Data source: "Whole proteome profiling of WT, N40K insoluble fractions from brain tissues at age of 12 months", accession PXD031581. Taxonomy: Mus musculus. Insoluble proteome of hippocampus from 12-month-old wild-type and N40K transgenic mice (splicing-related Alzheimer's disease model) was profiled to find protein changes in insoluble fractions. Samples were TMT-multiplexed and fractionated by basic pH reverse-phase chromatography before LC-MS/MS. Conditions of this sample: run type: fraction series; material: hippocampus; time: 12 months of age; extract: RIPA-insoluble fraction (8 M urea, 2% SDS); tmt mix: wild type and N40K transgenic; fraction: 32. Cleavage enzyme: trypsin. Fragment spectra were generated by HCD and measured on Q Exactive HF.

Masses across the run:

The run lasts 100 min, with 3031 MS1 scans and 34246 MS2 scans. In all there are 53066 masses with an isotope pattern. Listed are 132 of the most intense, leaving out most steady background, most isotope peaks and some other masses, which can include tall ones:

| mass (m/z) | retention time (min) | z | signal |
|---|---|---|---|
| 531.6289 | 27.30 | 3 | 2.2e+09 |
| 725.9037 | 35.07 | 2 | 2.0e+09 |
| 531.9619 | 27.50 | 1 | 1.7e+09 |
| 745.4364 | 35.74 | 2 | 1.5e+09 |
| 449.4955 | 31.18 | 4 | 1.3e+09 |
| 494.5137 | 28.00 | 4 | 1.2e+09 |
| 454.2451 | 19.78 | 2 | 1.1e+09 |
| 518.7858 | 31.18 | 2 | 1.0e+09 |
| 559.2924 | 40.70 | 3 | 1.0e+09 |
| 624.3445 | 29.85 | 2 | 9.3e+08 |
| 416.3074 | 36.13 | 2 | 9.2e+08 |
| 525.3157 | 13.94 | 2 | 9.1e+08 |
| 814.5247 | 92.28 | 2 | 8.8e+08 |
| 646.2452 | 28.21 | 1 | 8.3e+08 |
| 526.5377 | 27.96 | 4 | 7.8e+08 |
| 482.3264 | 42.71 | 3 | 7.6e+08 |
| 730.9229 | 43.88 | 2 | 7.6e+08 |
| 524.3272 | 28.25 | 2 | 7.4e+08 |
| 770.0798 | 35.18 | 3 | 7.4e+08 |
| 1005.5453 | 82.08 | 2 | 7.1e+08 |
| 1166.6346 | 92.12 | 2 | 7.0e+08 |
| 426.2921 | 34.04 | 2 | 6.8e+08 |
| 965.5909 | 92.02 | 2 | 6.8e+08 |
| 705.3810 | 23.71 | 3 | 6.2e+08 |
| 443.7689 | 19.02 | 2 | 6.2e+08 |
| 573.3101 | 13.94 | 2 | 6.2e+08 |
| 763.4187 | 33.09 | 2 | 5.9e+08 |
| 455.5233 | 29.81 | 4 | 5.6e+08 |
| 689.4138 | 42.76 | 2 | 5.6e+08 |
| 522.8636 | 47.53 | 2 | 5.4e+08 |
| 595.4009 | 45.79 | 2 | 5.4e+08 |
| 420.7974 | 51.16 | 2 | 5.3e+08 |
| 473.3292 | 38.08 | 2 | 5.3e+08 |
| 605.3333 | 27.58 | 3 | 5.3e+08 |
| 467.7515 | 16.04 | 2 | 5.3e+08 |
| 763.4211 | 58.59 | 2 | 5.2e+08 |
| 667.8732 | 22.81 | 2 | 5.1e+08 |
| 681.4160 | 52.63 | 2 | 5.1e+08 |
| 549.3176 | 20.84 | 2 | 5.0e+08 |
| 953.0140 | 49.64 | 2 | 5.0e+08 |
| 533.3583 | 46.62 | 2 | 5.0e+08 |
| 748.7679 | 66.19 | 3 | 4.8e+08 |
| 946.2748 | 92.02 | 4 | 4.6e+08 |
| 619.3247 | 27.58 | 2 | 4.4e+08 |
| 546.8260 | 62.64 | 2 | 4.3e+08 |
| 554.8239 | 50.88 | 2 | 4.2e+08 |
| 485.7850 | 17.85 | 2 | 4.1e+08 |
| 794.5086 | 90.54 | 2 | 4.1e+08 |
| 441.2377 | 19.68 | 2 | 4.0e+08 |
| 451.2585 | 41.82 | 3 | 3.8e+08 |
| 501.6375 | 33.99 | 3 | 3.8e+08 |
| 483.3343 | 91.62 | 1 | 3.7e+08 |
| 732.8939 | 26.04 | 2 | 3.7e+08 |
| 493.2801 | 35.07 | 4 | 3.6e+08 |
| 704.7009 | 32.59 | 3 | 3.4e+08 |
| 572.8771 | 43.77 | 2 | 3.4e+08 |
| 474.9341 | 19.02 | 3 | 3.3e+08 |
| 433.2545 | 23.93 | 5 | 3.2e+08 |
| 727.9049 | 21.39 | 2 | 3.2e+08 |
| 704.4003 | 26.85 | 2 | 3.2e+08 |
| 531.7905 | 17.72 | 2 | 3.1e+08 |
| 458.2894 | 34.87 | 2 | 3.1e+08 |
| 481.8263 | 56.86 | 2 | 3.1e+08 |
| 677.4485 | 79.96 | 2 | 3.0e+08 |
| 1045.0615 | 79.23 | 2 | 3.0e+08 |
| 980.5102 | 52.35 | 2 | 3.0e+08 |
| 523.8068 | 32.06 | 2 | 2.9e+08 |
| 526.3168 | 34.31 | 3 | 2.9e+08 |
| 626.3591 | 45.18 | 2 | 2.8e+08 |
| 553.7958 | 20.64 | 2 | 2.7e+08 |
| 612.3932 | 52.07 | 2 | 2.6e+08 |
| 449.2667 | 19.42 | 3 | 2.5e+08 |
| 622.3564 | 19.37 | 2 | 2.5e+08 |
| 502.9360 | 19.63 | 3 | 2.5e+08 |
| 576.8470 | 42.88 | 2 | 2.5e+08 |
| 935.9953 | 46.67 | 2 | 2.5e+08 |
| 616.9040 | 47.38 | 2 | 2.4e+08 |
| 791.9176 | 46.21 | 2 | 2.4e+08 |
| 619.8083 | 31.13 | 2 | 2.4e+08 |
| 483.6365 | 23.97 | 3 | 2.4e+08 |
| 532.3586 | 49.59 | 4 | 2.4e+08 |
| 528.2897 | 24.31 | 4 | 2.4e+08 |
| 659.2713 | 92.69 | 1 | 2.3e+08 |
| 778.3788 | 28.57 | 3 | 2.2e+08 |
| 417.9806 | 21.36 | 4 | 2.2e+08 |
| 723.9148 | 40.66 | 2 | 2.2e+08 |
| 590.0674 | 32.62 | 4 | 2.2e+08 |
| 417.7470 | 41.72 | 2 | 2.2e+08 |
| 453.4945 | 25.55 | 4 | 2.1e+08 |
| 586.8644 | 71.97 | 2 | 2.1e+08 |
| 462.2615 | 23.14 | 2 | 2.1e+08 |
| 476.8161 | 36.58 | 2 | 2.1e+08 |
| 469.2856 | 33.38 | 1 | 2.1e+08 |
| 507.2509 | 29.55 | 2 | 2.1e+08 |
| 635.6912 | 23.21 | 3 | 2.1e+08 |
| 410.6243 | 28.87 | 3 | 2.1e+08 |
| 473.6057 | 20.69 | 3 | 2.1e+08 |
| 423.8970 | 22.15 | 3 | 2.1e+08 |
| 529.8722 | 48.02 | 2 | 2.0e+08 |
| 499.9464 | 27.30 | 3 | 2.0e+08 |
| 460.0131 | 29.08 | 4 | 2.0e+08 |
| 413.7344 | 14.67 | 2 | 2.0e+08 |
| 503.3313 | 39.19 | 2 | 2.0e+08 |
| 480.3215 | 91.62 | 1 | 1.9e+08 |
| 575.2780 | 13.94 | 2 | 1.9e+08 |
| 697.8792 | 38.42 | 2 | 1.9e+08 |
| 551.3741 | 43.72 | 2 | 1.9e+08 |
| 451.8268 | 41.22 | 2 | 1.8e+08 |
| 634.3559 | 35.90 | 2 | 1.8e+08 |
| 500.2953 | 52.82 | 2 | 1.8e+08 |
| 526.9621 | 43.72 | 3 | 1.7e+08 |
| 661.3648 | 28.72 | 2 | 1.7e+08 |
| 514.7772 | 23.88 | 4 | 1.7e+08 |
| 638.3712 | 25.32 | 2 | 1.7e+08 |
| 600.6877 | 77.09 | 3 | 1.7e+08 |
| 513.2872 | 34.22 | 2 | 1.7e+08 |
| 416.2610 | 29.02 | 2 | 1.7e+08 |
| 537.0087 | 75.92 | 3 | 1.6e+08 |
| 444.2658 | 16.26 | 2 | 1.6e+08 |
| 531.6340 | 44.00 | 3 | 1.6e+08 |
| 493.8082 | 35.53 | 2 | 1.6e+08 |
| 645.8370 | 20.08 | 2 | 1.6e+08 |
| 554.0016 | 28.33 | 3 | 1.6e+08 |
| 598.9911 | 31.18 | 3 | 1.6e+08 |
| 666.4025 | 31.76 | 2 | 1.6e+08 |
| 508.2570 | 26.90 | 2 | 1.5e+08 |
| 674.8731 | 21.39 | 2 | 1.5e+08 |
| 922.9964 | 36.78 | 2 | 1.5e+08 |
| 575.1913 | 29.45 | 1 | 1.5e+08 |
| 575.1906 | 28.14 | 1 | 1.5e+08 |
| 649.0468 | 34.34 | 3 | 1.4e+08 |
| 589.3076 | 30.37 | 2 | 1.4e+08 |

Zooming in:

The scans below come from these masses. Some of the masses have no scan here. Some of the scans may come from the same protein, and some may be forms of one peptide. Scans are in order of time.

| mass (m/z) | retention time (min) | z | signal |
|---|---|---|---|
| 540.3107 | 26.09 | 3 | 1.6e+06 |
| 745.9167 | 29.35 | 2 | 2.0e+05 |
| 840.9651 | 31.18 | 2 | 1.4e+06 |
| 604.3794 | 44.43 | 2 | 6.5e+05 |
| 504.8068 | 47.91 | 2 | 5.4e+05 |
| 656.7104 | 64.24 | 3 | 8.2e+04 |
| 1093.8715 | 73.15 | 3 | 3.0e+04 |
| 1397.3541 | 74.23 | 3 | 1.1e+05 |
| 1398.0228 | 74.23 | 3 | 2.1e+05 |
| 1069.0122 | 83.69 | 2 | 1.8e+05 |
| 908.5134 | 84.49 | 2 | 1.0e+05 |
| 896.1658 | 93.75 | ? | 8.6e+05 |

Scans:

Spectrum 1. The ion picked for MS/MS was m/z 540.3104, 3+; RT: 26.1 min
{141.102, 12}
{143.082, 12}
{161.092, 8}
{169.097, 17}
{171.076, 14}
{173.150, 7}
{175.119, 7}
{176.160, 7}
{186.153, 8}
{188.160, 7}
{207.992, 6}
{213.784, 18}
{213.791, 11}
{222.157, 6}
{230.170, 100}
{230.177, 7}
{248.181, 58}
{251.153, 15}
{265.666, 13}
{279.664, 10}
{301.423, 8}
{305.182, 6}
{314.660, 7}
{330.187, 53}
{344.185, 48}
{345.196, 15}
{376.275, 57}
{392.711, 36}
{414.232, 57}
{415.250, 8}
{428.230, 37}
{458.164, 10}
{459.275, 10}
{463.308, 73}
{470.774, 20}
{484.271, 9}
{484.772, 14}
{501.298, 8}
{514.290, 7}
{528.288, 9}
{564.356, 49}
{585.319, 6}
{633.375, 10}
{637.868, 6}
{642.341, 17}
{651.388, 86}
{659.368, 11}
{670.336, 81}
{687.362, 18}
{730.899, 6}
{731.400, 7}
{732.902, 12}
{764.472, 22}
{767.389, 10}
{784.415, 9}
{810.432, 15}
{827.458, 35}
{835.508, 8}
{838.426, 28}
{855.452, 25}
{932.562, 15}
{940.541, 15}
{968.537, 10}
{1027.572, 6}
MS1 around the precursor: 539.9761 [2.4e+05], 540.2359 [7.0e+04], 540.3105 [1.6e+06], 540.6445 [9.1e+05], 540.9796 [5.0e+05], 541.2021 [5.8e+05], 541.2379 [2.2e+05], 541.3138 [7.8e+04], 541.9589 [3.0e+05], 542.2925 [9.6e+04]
Labelled peaks: 376.28 is y1 +K[TMT6plex]; 463.31 is y2 +S; 564.36 is y3 +T; 651.39 is y4 +S; 764.47 is y5 +L; 835.51 is y6 +A; 932.56 is y7 +P; 637.87 is y10^2 +RGE; 345.20 is b1 +[TMT6plex]-D; 501.30 is b2 +R; 251.15 is b2^2; 279.66 is b3^2 +G; 687.36 is b4 +E; 344.19 is b4^2; 784.42 is b5 +P; 392.71 is b5^2; 855.45 is b6 +A; 428.23 is b6^2; 968.54 is b7 +L; 484.77 is b7^2; 528.29 is b8^2 +S; 633.38 is y4-18; 484.27 is b2-17; 670.34 is b4-17; 767.39 is b5-17; 838.43 is b6-17; 659.37 is a4; 827.46 is a6; 940.54 is a7; 141.10 is internal PA-28; 169.10 is internal PA; 230.17 is cleaved tag
Rank 1: [TMT6plex]-DRGEPALSTSK[TMT6plex]
Conf.: 99%
Close rivals: none
Source protein: MKIAA1400 protein (Pcdh10, Q80TE2)

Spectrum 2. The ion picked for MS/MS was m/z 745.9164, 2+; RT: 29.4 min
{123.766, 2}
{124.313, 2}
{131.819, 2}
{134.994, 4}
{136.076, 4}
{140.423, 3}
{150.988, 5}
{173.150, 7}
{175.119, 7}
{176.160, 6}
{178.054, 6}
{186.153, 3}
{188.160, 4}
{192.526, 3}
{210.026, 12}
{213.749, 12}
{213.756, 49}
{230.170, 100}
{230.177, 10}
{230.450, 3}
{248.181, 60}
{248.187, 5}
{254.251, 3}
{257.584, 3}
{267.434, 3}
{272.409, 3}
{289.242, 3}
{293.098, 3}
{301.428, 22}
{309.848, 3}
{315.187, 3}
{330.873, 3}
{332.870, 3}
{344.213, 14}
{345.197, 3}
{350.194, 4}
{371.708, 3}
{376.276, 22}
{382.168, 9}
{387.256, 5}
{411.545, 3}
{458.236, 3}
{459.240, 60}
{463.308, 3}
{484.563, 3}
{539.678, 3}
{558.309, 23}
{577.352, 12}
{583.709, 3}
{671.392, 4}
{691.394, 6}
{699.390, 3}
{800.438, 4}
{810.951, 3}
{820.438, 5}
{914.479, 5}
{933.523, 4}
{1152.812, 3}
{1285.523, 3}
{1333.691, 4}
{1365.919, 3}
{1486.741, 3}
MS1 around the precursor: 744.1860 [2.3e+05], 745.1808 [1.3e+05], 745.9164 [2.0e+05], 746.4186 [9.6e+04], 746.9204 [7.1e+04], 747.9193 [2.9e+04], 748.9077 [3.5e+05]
Labelled peaks: 376.28 is y1 +K[TMT6plex]; 463.31 is y2 +S; 577.35 is y3 +N; 691.39 is y4 +N; 820.44 is y5 +E; 933.52 is y6 +L; 344.21 is b1 +[TMT6plex]-N; 459.24 is b2 +D; 558.31 is b3 +V; 671.39 is b4 +L; 800.44 is b5 +E; 914.48 is b6 +N; 230.17 is cleaved tag
Rank 1: [TMT6plex]-NDVLENNSK[TMT6plex]
Conf.: 99%
Close rivals: none
Source protein: M-phase phosphoprotein 8 (Mphosph8, Q3TYA6)

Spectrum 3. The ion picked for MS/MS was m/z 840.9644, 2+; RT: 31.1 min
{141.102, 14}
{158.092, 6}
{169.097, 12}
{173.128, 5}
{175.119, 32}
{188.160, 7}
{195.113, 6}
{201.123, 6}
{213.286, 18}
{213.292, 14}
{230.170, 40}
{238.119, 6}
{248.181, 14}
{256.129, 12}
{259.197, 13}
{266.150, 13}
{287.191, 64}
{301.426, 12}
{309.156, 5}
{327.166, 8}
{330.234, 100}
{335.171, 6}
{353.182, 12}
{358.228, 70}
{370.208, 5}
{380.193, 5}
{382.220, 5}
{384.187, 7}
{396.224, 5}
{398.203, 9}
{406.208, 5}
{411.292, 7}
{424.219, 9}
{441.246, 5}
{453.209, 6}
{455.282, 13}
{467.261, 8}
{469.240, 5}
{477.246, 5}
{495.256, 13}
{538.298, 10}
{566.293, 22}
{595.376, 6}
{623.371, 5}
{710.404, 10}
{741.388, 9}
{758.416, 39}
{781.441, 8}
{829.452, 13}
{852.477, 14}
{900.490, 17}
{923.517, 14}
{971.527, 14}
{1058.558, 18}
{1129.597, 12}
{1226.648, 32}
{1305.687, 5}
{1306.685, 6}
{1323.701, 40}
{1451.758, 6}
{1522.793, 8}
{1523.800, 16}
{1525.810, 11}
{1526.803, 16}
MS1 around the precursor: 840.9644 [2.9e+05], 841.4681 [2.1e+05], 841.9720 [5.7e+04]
Labelled peaks: 175.12 is y1 +R; 758.42 is y8; 829.45 is y9 +A; 900.49 is y10 +A; 971.53 is y11 +A; 1058.56 is y12 +S; 1129.60 is y13 +A; 1226.65 is y14 +P; 1323.70 is y15 +P; 287.19 is b1 +[TMT6plex]-G; 358.23 is b2 +A; 455.28 is b3 +P; 623.37 is b5 +PA; 710.40 is b6 +S; 781.44 is b7 +A; 852.48 is b8 +A; 923.52 is b9 +A; 1306.69 is b14; 158.09 is y1-17; 741.39 is y8-17; 1305.69 is y15-18; 259.20 is a1; 330.23 is a2; 595.38 is a5; 141.10 is internal AP-28; 169.10 is internal AP; 173.13 is internal SL-28; 195.11 is internal PP; 201.12 is internal SL; 238.12 is internal PAS-18; 256.13 is internal PAS; 266.15 is internal APP; 327.17 is internal PASA; 353.18 is internal PPAS; 384.19 is internal PASGA; 398.20 is internal PASAA; 424.22 is internal PPASA; 469.24 is internal PASAAA; 495.26 is internal PPASAA; 230.17 is cleaved tag
Rank 1: [TMT6plex]-GAPPASAAAPASGASLR
Conf.: 99%
Close rivals: none
Source protein: Testis development-related protein (Tdrp, Q8C5P7)

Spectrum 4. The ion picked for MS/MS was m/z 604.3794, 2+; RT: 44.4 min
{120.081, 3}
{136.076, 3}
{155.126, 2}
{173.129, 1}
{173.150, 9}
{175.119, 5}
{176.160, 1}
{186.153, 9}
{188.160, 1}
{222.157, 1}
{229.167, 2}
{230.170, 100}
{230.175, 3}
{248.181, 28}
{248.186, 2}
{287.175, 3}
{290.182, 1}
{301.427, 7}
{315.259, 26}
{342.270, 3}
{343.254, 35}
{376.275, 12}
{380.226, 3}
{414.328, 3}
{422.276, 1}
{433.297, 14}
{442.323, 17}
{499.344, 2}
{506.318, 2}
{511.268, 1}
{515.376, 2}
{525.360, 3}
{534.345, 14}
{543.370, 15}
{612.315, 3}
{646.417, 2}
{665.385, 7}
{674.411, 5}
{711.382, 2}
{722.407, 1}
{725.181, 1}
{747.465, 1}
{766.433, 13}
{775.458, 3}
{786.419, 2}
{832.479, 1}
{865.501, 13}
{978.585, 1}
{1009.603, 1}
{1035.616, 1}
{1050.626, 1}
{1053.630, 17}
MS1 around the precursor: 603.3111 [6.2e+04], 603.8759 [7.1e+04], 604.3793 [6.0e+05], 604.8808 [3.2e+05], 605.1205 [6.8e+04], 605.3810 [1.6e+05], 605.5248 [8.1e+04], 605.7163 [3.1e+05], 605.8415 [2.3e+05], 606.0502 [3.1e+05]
Labelled peaks: 376.28 is y1 +K[TMT6plex]; 433.30 is y2 +G; 534.35 is y3 +T; 665.39 is y4 +M; 766.43 is y5 +T; 865.50 is y6 +V; 343.25 is b1 +[TMT6plex]-I; 442.32 is b2 +V; 543.37 is b3 +T; 674.41 is b4 +M; 775.46 is b5 +T; 832.48 is b6 +G; 525.36 is b3-18; 315.26 is a1; 414.33 is a2; 515.38 is a3; 646.42 is a4; 747.47 is a5; 230.17 is cleaved tag
Rank 1: [TMT6plex]-IVTMTGK[TMT6plex]
Conf.: 99%
Close rivals: none
Source protein: Erythrocyte membrane protein band 4.1 like 3 (Epb41l3, A0A5F8MPE1)

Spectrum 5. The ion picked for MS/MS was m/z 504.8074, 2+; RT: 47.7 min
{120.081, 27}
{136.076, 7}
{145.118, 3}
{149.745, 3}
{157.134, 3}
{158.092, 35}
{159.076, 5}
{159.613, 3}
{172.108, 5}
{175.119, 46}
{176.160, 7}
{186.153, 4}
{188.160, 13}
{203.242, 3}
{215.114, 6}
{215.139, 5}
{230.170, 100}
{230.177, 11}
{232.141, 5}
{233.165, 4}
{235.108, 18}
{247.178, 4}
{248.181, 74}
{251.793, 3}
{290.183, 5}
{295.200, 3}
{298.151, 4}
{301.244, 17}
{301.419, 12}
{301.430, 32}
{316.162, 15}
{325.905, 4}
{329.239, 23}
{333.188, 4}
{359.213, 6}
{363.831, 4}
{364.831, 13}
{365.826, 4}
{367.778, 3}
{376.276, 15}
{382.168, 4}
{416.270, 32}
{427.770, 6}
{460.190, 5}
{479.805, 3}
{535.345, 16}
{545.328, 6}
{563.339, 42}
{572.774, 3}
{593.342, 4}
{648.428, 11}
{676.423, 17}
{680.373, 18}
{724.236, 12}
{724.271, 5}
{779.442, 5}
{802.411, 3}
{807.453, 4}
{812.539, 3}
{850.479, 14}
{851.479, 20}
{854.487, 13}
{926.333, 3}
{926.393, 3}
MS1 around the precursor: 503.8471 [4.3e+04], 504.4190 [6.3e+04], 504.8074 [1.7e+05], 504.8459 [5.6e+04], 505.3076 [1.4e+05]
Labelled peaks: 175.12 is y1 +R; 232.14 is y2 +G; 333.19 is y3 +T; 593.34 is y5 +FL; 680.37 is y6 +S; 329.24 is b1 +[TMT6plex]-V; 416.27 is b2 +S; 563.34 is b3 +F; 676.42 is b4 +L; 158.09 is y1-17; 215.11 is y2-17; 316.16 is y3-17; 545.33 is b3-18; 301.24 is a1; 535.35 is a3; 648.43 is a4; 120.08 is imm. F; 230.17 is cleaved tag
Rank 1: [TMT6plex]-VSFLTGR
Conf.: 99%
Close rivals: none
Source protein: Period circadian protein homolog 1 (Per1, O35973) (or a close relative)

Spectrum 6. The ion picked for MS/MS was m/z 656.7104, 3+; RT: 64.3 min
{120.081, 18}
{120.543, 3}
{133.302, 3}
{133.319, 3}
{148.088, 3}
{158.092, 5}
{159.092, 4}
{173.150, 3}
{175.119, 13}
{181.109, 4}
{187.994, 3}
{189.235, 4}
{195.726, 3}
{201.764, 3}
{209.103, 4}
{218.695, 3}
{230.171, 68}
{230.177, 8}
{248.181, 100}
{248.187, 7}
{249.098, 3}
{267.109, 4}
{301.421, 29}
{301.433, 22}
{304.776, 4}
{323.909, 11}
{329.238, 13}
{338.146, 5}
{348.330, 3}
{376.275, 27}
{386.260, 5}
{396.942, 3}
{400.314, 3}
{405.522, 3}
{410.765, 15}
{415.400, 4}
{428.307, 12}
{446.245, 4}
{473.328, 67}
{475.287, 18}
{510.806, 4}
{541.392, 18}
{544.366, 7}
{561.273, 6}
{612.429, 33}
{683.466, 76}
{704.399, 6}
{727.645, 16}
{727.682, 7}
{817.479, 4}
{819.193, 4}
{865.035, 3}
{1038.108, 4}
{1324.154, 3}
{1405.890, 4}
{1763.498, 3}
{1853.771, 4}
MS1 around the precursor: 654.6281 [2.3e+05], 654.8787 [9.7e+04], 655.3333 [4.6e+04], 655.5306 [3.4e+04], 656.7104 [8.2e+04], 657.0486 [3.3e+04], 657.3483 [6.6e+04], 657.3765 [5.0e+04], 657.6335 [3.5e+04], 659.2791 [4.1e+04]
Labelled peaks: 376.28 is y1 +K[TMT6plex]; 473.33 is y2 +P; 544.37 is y3 +A; 704.40 is y4 +C[Carbamidomethyl]; 817.48 is y5 +L; 329.24 is b1 +[TMT6plex]-V; 428.31 is b2 +V; 541.39 is b3 +L; 612.43 is b4 +A; 683.47 is b5 +A; 410.77 is b6^2 +H; 475.29 is b7^2 +E; 510.81 is b8^2 +A; 400.31 is a2; 181.11 is internal AH-28; 209.10 is internal AH; 249.10 is internal HE-18; 267.11 is internal HE; 338.15 is internal AHE; 230.17 is cleaved tag
Rank 1: [TMT6plex]-VVLAAHEAMLC[Carbamidomethyl]APK[TMT6plex]
Conf.: 99%
Close rivals: none
Source protein: TRPM8 channel-associated factor 2 (Tcaf2, Q921K8)

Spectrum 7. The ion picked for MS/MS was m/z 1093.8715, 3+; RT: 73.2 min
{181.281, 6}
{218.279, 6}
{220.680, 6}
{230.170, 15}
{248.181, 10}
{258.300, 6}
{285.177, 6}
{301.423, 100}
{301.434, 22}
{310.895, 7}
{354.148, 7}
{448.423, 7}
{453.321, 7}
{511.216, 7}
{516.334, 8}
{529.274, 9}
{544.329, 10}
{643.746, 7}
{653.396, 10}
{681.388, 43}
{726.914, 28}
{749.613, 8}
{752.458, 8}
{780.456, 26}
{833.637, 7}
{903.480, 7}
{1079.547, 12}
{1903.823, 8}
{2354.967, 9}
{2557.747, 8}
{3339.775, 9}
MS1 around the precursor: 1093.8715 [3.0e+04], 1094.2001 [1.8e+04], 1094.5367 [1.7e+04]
Labelled peaks: 529.27 is y5; 1079.55 is y10; 544.33 is b3 +[TMT6plex]-SNL; 681.39 is b4 +H; 780.46 is b5 +V; 516.33 is a3; 653.40 is a4; 752.46 is a5; 230.17 is cleaved tag
Rank 1: [TMT6plex]-SNLHVP[Oxidation]GMDSVPDTEVFEPPEVQPGAER as its M+1 isotope
Conf.: 45%
Close rivals: [TMT6plex]-SNLHVPGM[Oxidation]DSVPDTEVFEPPEVQPGAER as its M+1 isotope, 10%
Source protein: MKIAA1400 protein (Pcdh10, Q80TE2), if the peptide is right

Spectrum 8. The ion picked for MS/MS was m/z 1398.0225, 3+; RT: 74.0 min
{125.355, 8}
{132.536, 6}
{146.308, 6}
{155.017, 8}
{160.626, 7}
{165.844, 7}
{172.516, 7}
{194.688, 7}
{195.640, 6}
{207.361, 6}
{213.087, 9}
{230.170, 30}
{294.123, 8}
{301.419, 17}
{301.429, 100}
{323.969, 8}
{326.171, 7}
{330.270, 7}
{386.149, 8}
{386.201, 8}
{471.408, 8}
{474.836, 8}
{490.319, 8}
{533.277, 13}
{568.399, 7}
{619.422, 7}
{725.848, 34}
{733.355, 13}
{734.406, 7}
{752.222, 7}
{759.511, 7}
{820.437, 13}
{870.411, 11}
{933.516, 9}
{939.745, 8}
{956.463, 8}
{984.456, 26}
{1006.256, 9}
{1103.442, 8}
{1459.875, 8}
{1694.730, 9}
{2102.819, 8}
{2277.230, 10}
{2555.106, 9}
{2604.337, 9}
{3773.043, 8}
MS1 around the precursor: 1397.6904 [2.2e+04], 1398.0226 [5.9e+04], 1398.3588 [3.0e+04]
Labelled peaks: 490.32 is y2 +NK[TMT6plex]; 820.44 is y5 +SNE; 933.52 is y6 +L; 533.28 is b3 +[TMT6plex]-STD; 733.36 is b5 +AE; 870.41 is b6 +H; 984.46 is b7 +N; 2555.11 is b22-18; 956.46 is a7; 230.17 is cleaved tag
Rank 1: [TMT6plex]-STDAEHNPC[Carbamidomethyl]GAIVTGYSDQQPDIISNGSILSNENK[TMT6plex] as its M+2 isotope
Conf.: 50%
Close rivals: [TMT6plex]-STDAEHNPC[Carbamidomethyl]GAIVTGYSDQQPDIISN[Deamidated]GSILSNENK[TMT6plex] as its M+1 isotope, 5%
Source protein: MKIAA1400 protein (Pcdh10, Q80TE2), if the peptide is right

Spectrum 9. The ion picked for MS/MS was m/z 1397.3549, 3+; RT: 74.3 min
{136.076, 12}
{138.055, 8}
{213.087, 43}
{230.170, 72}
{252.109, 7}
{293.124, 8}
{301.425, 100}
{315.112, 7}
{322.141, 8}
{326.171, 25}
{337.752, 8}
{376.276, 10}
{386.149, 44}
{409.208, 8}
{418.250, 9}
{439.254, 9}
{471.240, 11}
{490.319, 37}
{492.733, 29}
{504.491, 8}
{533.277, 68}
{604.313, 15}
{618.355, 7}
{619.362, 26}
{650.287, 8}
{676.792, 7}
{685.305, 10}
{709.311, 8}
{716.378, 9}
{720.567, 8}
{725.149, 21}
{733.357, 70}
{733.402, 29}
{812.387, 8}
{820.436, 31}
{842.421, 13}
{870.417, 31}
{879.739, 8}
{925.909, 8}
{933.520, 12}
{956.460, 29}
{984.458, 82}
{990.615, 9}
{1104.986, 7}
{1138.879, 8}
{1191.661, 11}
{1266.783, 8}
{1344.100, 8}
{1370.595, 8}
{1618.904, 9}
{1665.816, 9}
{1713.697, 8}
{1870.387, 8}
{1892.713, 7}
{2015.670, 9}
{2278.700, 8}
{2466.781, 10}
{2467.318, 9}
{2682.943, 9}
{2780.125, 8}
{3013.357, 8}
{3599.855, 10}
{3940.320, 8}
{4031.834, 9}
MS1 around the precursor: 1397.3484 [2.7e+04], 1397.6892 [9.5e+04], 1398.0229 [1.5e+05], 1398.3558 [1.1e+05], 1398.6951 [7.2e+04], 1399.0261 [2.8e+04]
Labelled peaks: 376.28 is y1 +K[TMT6plex]; 490.32 is y2 +N; 619.36 is y3 +E; 733.40 is y4 +N; 820.44 is y5 +S; 933.52 is y6 +L; 418.25 is b2 +[TMT6plex]-ST; 533.28 is b3 +D; 604.31 is b4 +A; 733.36 is b5 +E; 870.42 is b6 +H; 984.46 is b7 +N; 492.73 is b7^2; 685.31 is b11^2; 716.38 is y4-17; 676.79 is b11-17^2; 842.42 is a6; 956.46 is a7; 213.09 is internal PD; 252.11 is internal HN; 315.11 is internal PC[Carbamidomethyl]G; 322.14 is internal TGY; 326.17 is internal PDI; 386.15 is internal PC[Carbamidomethyl]GA; 439.25 is internal PDII; 136.08 is imm. Y; 230.17 is cleaved tag
Rank 1: [TMT6plex]-STDAEHNPC[Carbamidomethyl]GAIVTGYSDQQPDIISNGSILSNENK[TMT6plex]
Conf.: 90%
Close rivals: none
Source protein: MKIAA1400 protein (Pcdh10, Q80TE2)

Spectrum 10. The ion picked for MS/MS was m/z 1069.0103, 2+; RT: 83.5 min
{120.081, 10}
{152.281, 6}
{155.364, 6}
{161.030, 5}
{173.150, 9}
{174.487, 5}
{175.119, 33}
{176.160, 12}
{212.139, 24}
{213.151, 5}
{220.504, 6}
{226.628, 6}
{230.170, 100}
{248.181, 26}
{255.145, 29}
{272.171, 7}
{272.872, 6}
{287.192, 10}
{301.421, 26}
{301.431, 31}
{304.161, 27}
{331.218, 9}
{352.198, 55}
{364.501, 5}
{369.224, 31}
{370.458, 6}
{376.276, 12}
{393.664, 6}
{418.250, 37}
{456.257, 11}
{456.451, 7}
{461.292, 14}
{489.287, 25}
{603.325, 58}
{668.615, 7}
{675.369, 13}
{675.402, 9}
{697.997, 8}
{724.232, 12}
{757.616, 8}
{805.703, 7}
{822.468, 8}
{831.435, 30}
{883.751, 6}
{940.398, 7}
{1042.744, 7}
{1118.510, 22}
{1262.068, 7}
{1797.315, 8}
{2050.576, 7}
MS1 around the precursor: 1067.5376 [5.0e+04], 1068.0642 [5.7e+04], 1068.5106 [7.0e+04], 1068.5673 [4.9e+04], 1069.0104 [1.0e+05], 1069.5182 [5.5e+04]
Labelled peaks: 175.12 is y1 +R; 272.17 is y2 +P; 369.22 is y3 +P; 456.26 is y4 +S; 603.33 is y5 +F; 831.44 is y7 +LD; 1118.51 is y10 +GDD; 331.22 is b1 +[TMT6plex]-T; 418.25 is b2 +S; 489.29 is b3 +A; 675.37 is b4 +W; 255.15 is y2-17; 352.20 is y3-17; 461.29 is a3; 120.08 is imm. F; 230.17 is cleaved tag
Rank 1: [TMT6plex]-TSAWLDDGDDLDFSPPR as its M+1 isotope
Conf.: 99%
Close rivals: none
Source protein: Rho GTPase-activating protein 33 (Arhgap33, Q80YF9)

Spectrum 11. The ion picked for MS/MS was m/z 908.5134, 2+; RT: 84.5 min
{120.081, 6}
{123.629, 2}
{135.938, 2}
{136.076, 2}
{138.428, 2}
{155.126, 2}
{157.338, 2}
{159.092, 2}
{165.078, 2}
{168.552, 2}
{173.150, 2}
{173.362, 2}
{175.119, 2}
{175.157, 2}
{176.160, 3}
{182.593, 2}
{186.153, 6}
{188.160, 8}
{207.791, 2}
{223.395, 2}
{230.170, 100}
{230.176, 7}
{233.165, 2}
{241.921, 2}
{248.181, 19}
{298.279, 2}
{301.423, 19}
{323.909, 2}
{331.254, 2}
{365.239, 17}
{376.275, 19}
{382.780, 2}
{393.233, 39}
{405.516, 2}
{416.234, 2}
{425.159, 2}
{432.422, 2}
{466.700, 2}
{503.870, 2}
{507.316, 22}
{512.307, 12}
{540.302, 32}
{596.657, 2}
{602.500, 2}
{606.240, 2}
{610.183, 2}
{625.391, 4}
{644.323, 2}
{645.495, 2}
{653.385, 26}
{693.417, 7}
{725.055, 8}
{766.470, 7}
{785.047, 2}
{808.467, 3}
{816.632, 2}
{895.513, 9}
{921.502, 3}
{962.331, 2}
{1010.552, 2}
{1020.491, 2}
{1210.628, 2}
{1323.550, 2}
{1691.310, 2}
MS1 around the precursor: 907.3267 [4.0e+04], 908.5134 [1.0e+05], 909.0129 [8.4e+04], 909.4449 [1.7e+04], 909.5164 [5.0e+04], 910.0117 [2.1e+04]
Labelled peaks: 376.28 is y1 +K[TMT6plex]; 507.32 is y2 +M; 693.42 is y4 +SV; 921.50 is y6 +NN; 393.23 is b1 +[TMT6plex]-Y; 540.30 is b2 +F; 653.39 is b3 +L; 766.47 is b4 +L; 895.51 is b5 +E; 1210.63 is b8 +NNS; 365.24 is a1; 512.31 is a2; 625.39 is a3; 120.08 is imm. F; 136.08 is imm. Y; 230.17 is cleaved tag
Rank 1: [TMT6plex]-YFLLENNSVMK[TMT6plex]
Conf.: 99%
Close rivals: none
Source protein: Inactive dipeptidyl peptidase 10 (Dpp10, Q6NXK7)

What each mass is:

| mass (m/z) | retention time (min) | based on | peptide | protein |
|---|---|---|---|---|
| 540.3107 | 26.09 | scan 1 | [TMT6plex]-DRGEPALSTSK[TMT6plex] | Pcdh10 |
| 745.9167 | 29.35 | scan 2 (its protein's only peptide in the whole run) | [TMT6plex]-NDVLENNSK[TMT6plex] | Mphosph8 (rests on one peptide) |
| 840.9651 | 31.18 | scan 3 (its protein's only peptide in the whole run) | [TMT6plex]-GAPPASAAAPASGASLR | Tdrp (rests on one peptide) |
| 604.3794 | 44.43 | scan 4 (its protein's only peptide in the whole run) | [TMT6plex]-IVTMTGK[TMT6plex] | Epb41l3 (rests on one peptide) |
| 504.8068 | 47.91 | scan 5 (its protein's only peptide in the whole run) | [TMT6plex]-VSFLTGR | Per1 (or a close relative) (rests on one peptide) |
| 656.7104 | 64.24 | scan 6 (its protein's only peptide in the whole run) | [TMT6plex]-VVLAAHEAMLC[Carbamidomethyl]APK[TMT6plex] | Tcaf2 (rests on one peptide) |
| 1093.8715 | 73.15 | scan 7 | [TMT6plex]-SNLHVP[Oxidation]GMDSVPDTEVFEPPEVQPGAER as its M+1 isotope (only a guess) | Pcdh10, if the peptide is right |
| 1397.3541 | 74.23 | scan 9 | [TMT6plex]-STDAEHNPC[Carbamidomethyl]GAIVTGYSDQQPDIISNGSILSNENK[TMT6plex] | Pcdh10 |
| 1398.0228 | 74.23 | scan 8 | [TMT6plex]-STDAEHNPC[Carbamidomethyl]GAIVTGYSDQQPDIISNGSILSNENK[TMT6plex] as its M+2 isotope (uncertain) | Pcdh10, if the peptide is right |
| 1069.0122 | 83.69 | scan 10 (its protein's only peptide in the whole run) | [TMT6plex]-TSAWLDDGDDLDFSPPR as its M+1 isotope | Arhgap33 (rests on one peptide) |
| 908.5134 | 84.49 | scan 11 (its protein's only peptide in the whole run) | [TMT6plex]-YFLLENNSVMK[TMT6plex] | Dpp10 (rests on one peptide) |
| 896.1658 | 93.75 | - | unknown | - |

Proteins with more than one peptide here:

- Scans 1 and 9: 2 peptides of MKIAA1400 protein (Pcdh10, Q80TE2). These scans cover residues 495-505 and 903-937 of its 1098 residues. Scans 7 and 8 may belong here too.